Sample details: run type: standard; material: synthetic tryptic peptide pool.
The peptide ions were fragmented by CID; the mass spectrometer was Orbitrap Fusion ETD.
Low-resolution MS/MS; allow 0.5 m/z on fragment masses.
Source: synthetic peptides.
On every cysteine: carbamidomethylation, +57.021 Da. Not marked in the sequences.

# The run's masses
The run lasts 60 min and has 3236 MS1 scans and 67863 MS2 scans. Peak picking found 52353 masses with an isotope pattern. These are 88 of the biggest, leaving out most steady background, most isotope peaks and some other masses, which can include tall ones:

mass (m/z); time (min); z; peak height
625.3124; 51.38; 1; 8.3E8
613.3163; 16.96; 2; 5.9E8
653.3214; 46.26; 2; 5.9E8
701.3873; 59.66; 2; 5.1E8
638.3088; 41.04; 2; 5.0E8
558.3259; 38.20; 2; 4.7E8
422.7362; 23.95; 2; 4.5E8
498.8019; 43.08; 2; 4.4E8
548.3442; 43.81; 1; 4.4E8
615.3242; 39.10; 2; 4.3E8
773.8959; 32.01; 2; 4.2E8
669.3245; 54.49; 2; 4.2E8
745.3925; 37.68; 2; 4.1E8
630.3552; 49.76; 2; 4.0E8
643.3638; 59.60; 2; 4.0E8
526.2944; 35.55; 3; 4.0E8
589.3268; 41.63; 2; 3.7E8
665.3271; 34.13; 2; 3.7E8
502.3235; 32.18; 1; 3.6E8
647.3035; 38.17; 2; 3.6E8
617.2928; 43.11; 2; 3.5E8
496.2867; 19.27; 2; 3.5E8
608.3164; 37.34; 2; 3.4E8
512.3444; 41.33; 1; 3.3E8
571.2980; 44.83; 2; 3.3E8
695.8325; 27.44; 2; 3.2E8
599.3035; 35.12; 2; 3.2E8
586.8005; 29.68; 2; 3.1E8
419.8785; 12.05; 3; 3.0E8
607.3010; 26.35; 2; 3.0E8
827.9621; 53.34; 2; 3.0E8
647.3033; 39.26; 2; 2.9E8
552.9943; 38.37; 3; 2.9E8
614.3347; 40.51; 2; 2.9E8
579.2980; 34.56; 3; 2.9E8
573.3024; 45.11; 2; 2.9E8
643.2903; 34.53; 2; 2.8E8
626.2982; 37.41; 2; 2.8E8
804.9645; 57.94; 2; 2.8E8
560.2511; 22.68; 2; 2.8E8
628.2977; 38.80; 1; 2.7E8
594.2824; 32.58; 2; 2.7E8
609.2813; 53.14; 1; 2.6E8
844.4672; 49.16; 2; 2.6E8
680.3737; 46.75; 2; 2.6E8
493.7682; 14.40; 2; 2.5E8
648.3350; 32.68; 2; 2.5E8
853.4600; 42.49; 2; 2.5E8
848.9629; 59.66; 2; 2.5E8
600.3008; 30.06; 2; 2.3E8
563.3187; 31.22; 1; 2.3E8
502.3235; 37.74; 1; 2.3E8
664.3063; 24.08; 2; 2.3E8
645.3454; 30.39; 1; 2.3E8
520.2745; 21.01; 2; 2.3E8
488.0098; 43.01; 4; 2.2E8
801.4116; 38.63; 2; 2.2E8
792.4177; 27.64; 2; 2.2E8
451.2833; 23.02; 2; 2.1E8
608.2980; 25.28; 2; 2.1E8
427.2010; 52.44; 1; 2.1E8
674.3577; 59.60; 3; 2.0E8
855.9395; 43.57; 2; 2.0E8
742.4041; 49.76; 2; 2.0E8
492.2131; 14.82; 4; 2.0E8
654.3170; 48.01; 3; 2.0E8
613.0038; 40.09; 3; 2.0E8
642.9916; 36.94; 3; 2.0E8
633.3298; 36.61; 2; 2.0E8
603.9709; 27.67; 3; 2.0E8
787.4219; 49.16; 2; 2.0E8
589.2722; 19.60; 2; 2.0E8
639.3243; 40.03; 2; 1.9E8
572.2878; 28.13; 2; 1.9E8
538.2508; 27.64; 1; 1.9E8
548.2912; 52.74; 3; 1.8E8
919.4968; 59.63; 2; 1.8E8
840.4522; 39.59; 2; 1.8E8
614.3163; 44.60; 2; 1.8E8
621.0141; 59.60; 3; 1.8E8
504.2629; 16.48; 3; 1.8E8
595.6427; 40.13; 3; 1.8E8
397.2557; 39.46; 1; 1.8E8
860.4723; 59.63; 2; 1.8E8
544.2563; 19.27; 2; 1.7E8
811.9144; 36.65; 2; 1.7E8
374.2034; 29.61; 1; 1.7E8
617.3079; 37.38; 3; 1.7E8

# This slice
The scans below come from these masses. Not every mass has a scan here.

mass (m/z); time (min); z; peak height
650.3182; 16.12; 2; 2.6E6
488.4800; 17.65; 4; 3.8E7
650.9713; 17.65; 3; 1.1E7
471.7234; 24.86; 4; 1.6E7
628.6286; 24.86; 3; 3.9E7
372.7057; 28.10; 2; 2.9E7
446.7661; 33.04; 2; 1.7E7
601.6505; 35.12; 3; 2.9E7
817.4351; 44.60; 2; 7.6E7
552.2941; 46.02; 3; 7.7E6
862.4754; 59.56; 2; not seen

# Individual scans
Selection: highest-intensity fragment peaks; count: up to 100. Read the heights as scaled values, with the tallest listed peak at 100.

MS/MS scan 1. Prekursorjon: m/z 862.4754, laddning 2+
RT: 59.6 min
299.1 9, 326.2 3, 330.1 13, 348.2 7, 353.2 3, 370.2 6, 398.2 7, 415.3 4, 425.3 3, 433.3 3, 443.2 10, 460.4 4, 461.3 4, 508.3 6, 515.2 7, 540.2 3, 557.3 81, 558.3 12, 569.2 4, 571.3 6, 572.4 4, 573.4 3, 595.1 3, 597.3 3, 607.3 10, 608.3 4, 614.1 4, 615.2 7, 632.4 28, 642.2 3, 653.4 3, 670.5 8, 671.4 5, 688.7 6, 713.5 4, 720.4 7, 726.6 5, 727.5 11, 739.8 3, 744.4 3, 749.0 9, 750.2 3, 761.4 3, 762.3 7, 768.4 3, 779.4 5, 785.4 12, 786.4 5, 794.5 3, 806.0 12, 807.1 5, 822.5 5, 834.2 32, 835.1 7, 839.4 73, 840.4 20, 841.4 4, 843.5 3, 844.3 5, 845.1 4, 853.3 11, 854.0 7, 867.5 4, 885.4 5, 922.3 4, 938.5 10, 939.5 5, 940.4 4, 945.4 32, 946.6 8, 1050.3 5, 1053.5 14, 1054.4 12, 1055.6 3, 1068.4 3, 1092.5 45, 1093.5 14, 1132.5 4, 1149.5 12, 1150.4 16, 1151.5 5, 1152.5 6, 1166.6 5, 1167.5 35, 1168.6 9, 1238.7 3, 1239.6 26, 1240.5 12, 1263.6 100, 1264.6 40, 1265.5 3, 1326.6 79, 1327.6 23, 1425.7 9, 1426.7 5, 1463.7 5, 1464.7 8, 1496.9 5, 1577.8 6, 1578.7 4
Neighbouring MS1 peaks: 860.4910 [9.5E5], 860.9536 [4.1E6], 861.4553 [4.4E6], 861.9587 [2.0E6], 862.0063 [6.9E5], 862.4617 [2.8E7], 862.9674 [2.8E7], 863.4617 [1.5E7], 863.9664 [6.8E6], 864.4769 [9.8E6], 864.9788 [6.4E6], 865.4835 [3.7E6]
Annotated peaks: 1263.6 is y11, 839.4 is y7, 1264.6 is y11 isotope, 632.4 is y11++, 840.4 is y7 isotope, 1053.5 is y9, 330.1 is b3-H2O, 806.0 is y14++, 1149.5 is y10-NH3, 853.3 is prec-H2O++, 938.5 is y8, 443.2 is b4-H2O, 348.2 is b3, 508.3 is y4, 939.5 is y8 isotope, 885.4 is b8, 1463.7 is y13, 1166.6 is y10, 867.5 is b8-H2O, 461.3 is b4, 768.4 is b7-H2O, 653.4 is b6-H2O, 540.2 is b5-H2O
Candidates:
- LFSLPIDVPFSGLYR (prob. 99%)

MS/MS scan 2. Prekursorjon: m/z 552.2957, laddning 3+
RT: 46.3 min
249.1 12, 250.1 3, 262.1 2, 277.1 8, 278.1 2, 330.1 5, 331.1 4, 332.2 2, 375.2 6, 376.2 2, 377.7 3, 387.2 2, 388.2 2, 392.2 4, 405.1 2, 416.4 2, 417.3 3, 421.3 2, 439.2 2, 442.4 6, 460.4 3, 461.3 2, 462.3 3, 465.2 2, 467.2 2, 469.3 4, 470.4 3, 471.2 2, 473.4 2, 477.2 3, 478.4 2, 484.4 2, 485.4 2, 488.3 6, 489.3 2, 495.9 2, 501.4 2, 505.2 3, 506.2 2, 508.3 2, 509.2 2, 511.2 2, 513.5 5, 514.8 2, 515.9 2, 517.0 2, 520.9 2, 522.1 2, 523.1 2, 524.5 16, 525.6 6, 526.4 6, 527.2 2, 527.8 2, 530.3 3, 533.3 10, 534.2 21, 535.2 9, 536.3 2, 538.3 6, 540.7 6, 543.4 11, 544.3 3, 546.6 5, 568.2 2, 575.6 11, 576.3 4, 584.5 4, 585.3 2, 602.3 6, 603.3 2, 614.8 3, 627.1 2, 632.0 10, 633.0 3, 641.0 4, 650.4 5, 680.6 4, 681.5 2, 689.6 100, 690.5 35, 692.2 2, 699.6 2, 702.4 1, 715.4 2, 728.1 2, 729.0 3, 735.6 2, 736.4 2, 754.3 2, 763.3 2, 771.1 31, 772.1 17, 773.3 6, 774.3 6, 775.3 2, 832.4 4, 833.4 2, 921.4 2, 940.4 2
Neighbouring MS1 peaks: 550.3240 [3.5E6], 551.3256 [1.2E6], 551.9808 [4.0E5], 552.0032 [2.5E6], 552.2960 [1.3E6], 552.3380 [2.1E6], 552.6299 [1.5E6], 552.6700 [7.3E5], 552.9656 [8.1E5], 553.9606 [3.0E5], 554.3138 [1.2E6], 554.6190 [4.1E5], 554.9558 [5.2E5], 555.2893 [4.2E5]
Annotated peaks: 575.6 is b10-H2O++, 632.0 is b11-H2O++, 375.2 is y3, 488.3 is y4, 602.3 is y5, 469.3 is b4, 568.2 is b5, 715.4 is y6, 603.3 is y5 isotope, 376.2 is y3 isotope, 489.3 is y4 isotope
Candidates:
- PSFHVWEGLNLISR (prob. 99%)

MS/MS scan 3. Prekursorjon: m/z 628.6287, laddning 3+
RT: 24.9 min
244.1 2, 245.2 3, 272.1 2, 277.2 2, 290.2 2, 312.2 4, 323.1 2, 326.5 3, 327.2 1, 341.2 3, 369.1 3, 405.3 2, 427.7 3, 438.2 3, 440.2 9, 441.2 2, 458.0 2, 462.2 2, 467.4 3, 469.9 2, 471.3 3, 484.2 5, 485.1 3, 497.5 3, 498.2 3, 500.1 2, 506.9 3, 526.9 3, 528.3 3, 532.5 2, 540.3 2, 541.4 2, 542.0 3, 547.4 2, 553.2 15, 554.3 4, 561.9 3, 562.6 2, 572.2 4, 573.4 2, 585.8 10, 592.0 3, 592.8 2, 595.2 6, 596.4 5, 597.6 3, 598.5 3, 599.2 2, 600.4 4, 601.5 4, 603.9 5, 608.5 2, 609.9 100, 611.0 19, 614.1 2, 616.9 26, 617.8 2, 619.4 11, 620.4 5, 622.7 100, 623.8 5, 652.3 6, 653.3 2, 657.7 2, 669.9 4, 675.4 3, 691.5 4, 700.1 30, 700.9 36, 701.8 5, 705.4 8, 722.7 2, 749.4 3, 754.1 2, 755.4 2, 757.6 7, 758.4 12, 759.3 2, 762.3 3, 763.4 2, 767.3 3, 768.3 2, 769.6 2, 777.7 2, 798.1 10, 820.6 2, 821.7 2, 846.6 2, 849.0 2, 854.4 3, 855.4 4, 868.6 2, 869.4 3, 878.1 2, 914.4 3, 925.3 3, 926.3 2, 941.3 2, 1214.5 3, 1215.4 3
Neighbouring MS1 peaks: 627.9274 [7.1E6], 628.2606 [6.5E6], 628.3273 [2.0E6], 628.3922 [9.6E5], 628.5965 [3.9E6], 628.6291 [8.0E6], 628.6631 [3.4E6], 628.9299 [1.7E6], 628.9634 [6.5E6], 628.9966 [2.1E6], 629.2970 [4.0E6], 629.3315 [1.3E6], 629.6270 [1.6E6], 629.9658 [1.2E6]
Annotated peaks: 622.7 is prec-H2O+++, 616.9 is b11++, 553.2 is y4, 798.1 is y14++, 585.8 is y15+++, 440.2 is y3, 705.4 is y12++, 652.3 is y5, 855.4 is b15++, 554.3 is y4 isotope, 669.9 is y11++, 312.2 is y2, 762.3 is b7-H2O, 767.3 is y6, 471.3 is y8++, 854.4 is y7, 528.3 is b5-H2O, 749.4 is y6-H2O, 441.2 is y3 isotope, 653.3 is y5 isotope, 763.4 is b7-H2O isotope
Candidates:
- ECGKAFSYSSDVIQHR (prob. 99%)

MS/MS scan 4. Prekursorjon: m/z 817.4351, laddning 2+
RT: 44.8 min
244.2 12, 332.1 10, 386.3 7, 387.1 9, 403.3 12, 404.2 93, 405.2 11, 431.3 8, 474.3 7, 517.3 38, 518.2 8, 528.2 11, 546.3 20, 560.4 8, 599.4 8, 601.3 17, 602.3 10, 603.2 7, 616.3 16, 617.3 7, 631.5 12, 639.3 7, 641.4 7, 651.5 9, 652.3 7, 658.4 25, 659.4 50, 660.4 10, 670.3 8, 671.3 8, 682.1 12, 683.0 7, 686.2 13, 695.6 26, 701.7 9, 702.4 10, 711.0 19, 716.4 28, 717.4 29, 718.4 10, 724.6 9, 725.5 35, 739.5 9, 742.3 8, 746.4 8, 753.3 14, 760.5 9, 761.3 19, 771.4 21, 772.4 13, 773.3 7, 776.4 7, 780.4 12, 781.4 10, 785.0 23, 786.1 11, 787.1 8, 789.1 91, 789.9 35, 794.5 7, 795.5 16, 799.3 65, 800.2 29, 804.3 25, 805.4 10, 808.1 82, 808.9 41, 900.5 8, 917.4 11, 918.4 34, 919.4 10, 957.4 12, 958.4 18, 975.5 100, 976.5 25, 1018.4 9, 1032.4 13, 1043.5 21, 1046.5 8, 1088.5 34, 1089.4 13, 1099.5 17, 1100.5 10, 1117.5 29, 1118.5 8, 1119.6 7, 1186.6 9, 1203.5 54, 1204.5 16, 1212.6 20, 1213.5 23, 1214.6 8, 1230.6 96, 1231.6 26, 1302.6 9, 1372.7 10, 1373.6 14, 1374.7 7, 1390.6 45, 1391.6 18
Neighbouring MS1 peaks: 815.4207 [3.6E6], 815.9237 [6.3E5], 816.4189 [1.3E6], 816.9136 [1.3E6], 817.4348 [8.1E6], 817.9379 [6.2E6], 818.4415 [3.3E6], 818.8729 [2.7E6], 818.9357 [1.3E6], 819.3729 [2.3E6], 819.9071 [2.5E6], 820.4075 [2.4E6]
Annotated peaks: 975.5 is y9, 1230.6 is b12, 404.2 is y3, 808.1 is prec-H2O++, 1203.5 is y11, 659.4 is b6, 1390.6 is b13, 517.3 is y4, 725.5 is y13++, 1088.5 is y10, 918.4 is y8, 717.4 is y6, 1117.5 is b11, 716.4 is b7 or y13-H2O++, 1231.6 is b12 isotope, 976.5 is y9 isotope, 804.3 is y7, 1213.5 is b12-NH3, 546.3 is b5, 1212.6 is b12-H2O, 1391.6 is b13 isotope, 958.4 is y9-NH3, 1099.5 is b11-H2O, 616.3 is y5, 1204.5 is y11 isotope, 1373.6 is b13-NH3, 1089.4 is y10 isotope, 244.2 is y2, 957.4 is y9-H2O, 917.4 is b9, 405.2 is y3 isotope, 528.2 is b5-H2O, 660.4 is b6 isotope, 1372.7 is b13-H2O, 332.1 is b3, 805.4 is y7 isotope, 919.4 is y8 isotope, 718.4 is y6 isotope, 1302.6 is y12, 387.1 is y3-NH3, 1018.4 is b10, 1186.6 is y11-NH3, 431.3 is b4, 900.5 is y8-H2O or b9-NH3, 1118.5 is b11 isotope, 1214.6 is b12-NH3 isotope, 641.4 is b6-H2O, 1374.7 is b13-NH3 isotope, 386.3 is y3-H2O, 617.3 is y5 isotope
Candidates:
- LAFVDLGNSTVICPK (prob. 99%)

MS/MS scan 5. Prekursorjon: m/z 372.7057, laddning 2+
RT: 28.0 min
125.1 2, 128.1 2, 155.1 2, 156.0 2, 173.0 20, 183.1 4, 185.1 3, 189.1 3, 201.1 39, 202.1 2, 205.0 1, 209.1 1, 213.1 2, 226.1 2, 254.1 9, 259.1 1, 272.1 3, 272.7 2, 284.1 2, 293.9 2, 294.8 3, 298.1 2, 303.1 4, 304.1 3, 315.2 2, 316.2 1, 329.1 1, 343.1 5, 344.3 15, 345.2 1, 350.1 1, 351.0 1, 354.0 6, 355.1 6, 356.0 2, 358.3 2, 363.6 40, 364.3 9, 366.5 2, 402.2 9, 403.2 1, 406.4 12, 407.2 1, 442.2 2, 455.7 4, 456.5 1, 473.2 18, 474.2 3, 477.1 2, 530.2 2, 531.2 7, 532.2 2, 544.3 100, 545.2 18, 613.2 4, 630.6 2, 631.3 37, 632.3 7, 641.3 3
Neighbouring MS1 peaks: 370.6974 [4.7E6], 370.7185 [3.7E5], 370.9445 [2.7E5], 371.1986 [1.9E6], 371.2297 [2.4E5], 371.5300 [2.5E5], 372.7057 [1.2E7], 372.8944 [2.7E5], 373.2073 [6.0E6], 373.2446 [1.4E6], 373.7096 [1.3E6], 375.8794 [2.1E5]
Annotated peaks: 544.3 is y5, 363.6 is prec-H2O++, 201.1 is b2, 631.3 is y6, 173.0 is a2, 473.2 is y4, 545.2 is y5 isotope, 402.2 is y3, 254.1 is b3-H2O, 632.3 is y6 isotope, 343.1 is b4, 303.1 is y2, 183.1 is b2-H2O, 613.2 is y6-H2O, 272.1 is b3, 474.2 is y4 isotope, 156.0 is y1, 442.2 is b5, 403.2 is y3 isotope
Candidates:
- ISAAVFH (prob. 98%)

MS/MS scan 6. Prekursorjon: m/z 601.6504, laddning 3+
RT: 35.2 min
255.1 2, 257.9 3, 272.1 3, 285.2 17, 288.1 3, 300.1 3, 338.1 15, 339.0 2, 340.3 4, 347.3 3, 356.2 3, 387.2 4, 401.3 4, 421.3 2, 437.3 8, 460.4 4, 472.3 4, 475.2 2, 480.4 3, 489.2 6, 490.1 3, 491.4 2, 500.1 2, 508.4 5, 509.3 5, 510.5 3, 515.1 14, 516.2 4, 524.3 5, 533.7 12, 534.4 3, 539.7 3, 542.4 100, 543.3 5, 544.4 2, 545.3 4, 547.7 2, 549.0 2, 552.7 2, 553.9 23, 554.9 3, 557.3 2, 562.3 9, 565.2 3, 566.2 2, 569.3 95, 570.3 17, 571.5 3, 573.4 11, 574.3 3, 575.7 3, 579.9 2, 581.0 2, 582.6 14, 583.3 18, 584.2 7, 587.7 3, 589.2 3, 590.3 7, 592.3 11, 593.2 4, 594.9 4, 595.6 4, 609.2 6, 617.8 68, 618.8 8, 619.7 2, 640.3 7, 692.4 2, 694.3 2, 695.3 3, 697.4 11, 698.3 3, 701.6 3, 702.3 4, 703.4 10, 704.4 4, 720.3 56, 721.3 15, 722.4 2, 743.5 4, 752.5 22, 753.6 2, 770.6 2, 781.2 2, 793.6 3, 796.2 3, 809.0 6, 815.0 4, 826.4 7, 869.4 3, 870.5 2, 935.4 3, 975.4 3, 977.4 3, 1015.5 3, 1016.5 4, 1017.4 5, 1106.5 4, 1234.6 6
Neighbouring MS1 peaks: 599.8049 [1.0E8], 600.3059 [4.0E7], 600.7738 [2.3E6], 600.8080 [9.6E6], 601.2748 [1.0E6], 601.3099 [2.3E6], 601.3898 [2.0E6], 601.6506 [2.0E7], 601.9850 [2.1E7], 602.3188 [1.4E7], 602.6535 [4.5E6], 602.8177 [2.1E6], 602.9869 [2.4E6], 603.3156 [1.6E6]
Annotated peaks: 542.4 is y9++, 569.3 is y5, 617.8 is b10++, 720.3 is b6, 553.9 is b9++, 752.5 is y13++, 285.2 is y5++, 570.3 is y5 isotope, 721.3 is b6 isotope, 697.4 is y6, 826.4 is y7, 640.3 is y11++, 1234.6 is b10, 524.3 is b4, 401.3 is y3, 387.2 is b3, 472.3 is y4, 1106.5 is b9, 300.1 is b2, 977.4 is b8, 272.1 is a2, 698.3 is y6 isotope, 288.1 is y2
Candidates:
- WLSHPVPCEQPALLR (prob. 99%)

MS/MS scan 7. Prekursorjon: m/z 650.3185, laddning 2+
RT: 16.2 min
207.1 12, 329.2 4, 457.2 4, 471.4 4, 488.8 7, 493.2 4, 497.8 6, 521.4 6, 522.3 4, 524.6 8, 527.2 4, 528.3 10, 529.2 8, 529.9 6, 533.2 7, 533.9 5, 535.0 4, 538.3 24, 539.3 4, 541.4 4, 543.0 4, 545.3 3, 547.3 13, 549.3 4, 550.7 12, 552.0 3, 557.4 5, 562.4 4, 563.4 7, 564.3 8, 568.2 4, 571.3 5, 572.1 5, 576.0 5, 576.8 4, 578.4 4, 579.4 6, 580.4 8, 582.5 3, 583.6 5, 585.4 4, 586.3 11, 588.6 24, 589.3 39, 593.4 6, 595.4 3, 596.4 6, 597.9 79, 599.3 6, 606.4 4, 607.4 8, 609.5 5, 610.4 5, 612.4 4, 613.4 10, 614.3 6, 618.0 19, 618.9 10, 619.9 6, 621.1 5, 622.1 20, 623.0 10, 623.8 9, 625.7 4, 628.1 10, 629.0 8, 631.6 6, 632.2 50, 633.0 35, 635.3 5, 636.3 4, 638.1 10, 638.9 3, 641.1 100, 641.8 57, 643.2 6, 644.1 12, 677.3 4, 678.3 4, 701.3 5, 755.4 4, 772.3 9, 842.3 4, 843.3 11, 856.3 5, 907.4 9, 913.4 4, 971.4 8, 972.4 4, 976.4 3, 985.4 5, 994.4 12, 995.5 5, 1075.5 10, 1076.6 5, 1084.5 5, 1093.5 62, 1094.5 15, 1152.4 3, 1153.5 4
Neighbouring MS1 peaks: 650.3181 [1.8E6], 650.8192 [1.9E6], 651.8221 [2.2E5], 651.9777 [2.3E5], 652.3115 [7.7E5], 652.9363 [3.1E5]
Annotated peaks: 641.1 is prec-H2O++, 597.9 is b12++, 1093.5 is b11, 1094.5 is b11 isotope, 547.3 is b11++ or y6-NH3, 994.4 is b10, 207.1 is y2, 843.3 is y9, 1075.5 is b11-H2O, 528.3 is b5, 772.3 is y8, 907.4 is b9, 564.3 is y6, 971.4 is y10, 599.3 is b6, 1084.5 is y11, 701.3 is y7, 571.3 is a6, 995.5 is b10 isotope, 972.4 is y10 isotope, 457.2 is b4, 329.2 is b3, 976.4 is b10-H2O
Candidates:
- NTLQAAHGNSVTS (prob. 99%)

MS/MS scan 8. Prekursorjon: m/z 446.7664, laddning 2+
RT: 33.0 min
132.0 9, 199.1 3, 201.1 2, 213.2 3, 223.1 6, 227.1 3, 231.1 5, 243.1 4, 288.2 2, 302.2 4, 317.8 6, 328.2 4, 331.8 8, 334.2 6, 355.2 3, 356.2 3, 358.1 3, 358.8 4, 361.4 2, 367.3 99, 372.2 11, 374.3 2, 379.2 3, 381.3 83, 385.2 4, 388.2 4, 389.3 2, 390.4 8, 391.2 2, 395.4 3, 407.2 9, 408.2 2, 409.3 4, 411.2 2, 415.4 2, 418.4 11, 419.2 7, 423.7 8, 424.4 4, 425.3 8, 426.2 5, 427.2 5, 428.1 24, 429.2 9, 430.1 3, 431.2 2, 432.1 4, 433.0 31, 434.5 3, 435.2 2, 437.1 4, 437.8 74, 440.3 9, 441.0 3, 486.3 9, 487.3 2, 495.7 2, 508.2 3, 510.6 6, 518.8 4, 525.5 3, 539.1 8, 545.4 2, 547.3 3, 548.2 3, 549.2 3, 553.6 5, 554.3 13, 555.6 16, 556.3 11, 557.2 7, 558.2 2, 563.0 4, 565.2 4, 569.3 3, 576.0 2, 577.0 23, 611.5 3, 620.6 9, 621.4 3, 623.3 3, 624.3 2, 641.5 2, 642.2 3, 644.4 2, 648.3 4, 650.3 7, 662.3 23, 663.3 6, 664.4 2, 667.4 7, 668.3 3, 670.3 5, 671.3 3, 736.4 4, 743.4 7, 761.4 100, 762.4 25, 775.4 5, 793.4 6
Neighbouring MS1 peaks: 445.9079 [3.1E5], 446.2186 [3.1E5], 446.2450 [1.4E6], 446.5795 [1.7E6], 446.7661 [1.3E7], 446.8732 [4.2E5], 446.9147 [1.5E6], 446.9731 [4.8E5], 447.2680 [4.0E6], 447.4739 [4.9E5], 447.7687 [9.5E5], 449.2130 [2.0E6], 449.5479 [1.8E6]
Annotated peaks: 761.4 is b8, 381.3 is b8++, 437.8 is prec-H2O++, 762.4 is b8 isotope, 662.3 is b7, 132.0 is y1, 407.2 is b4, 486.3 is y5, 331.8 is b7++, 743.4 is b8-H2O, 793.4 is y8, 663.3 is b7 isotope, 231.1 is y2, 775.4 is y8-H2O, 565.2 is b6, 328.2 is y3, 736.4 is y7, 385.2 is y4, 508.2 is b5, 547.3 is b6-H2O, 623.3 is y6, 408.2 is b4 isotope, 644.4 is b7-H2O, 487.3 is y5 isotope
Candidates:
- VGIHTGPVL (prob. 99%)

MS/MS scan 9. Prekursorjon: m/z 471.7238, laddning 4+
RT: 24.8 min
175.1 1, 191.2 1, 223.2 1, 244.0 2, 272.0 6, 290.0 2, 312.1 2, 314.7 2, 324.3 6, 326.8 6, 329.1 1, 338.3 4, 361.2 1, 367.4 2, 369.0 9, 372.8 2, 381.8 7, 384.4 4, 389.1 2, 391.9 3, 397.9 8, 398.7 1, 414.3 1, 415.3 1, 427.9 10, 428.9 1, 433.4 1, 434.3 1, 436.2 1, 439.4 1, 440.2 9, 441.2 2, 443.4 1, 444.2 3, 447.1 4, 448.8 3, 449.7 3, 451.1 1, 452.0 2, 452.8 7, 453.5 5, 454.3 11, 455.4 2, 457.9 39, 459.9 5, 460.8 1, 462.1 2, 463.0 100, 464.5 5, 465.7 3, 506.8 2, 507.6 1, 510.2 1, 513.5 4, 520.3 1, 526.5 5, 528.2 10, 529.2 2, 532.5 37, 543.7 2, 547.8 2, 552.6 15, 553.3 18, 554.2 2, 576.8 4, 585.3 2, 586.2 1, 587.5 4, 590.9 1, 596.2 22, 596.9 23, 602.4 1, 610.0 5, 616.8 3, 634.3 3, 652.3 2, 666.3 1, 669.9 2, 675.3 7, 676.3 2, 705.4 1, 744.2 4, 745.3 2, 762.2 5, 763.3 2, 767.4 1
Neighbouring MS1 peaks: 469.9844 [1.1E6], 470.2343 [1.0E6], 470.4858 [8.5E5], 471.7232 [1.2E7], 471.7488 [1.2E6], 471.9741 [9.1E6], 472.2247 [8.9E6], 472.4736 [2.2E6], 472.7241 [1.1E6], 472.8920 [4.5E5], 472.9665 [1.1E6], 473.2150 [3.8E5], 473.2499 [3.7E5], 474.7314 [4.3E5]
The same neutral mass as scan 3, at another charge and at about the same time. The peaks in common include scan 3's y2, y3, y4 and y11++.
Annotated peaks: 532.5 is y14+++, 596.2 is y10++, 553.3 is y4, 552.6 is y9++, 528.2 is b5-H2O, 427.9 is y7++, 369.0 is y9+++, 440.2 is y3, 675.3 is b6-H2O, 272.0 is b2-H2O, 441.2 is y3 isotope, 290.0 is b2, 312.1 is y2, 554.2 is y4 isotope, 669.9 is y11++
Candidates:
- ECGKAFSYSSDVIQHR (prob. 99%)

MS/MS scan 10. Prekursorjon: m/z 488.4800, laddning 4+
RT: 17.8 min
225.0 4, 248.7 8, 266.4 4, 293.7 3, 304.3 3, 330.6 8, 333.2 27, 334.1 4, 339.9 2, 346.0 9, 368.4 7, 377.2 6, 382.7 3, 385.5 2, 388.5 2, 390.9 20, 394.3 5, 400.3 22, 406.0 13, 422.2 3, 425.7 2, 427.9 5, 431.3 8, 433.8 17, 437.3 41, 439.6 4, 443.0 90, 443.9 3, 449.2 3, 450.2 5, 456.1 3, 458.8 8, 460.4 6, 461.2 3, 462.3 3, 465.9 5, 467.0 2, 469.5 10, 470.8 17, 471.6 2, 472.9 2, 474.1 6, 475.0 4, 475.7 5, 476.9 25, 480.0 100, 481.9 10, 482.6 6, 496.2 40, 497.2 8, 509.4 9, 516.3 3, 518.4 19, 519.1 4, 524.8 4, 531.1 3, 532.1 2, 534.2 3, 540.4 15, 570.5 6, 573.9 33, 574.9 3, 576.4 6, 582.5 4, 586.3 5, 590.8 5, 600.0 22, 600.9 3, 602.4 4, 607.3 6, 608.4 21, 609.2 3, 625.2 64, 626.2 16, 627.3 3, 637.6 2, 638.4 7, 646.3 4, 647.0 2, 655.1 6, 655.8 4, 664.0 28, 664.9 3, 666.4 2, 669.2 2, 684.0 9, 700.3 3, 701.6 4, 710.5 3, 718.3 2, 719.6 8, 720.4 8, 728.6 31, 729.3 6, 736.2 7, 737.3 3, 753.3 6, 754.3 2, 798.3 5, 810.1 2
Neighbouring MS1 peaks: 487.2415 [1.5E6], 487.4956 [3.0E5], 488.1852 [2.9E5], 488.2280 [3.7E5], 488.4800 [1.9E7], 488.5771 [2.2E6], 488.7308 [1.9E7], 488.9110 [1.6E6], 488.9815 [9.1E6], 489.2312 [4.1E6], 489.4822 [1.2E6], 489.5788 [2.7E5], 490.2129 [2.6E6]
Annotated peaks: 443.0 is b11+++, 625.2 is y5, 496.2 is y4, 728.6 is b12++, 664.0 is b11++, 333.2 is y3, 600.0 is b10++, 400.3 is b10+++, 518.4 is b9++, 626.2 is y5 isotope, 540.4 is b13+++, 346.0 is b9+++, 509.4 is b9-H2O++, 330.6 is b6++, 497.2 is y4 isotope, 753.3 is y6, 225.0 is b2, 754.3 is y6 isotope
Candidates:
- SHLGHKPYDYQEYGEK (prob. 99%)

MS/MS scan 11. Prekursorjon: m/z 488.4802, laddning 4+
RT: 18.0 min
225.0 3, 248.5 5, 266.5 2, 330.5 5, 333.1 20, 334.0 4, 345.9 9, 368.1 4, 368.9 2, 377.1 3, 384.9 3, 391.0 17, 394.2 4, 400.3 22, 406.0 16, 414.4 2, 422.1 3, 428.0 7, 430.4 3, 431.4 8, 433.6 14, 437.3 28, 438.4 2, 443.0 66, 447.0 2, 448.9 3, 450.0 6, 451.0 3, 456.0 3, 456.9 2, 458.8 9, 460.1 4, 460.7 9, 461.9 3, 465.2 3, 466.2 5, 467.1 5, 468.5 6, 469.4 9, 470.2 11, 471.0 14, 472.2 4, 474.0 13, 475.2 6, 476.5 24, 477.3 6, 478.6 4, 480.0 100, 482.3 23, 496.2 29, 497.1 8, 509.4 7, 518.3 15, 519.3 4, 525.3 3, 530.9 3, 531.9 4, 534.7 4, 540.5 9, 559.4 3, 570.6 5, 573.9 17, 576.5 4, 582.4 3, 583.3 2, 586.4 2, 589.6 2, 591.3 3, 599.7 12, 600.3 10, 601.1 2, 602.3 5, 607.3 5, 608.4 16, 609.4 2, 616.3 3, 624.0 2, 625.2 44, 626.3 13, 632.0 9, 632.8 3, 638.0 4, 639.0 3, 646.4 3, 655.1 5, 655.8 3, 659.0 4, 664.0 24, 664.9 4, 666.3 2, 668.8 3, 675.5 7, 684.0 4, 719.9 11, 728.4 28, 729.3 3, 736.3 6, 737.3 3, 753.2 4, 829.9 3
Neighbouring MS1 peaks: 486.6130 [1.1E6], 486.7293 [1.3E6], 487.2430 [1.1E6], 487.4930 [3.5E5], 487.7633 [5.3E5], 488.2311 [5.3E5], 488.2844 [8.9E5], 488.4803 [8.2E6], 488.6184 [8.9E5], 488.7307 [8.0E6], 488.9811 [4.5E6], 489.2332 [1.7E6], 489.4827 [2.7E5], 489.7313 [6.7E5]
Same precursor as scan 10 and at about the same time. Shared peaks include scan 10's b11++, b11+++, b12++, b13+++, y3, y4, y5 and y6.
Annotated peaks: 443.0 is b11+++, 625.2 is y5, 496.2 is y4, 728.4 is b12++, 664.0 is b11++, 400.3 is b10+++, 333.1 is y3, 518.3 is b9++, 626.3 is y5 isotope, 474.0 is y11+++, 599.7 is b10++, 460.7 is b8++, 540.5 is b13+++, 345.9 is b9+++, 458.8 is y7++, 497.1 is y4 isotope, 753.2 is y6, 225.0 is b2
Candidates:
- SHLGHKPYDYQEYGEK (prob. 99%)

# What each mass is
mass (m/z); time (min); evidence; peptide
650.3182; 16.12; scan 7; NTLQAAHGNSVTS
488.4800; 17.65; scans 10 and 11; SHLGHKPYDYQEYGEK
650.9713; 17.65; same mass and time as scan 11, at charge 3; SHLGHKPYDYQEYGEK
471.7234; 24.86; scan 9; ECGKAFSYSSDVIQHR
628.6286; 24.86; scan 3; ECGKAFSYSSDVIQHR
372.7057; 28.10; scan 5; ISAAVFH
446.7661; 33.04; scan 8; VGIHTGPVL
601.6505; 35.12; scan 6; WLSHPVPCEQPALLR
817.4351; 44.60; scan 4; LAFVDLGNSTVICPK
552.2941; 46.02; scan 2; PSFHVWEGLNLISR
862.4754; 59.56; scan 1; LFSLPIDVPFSGLYR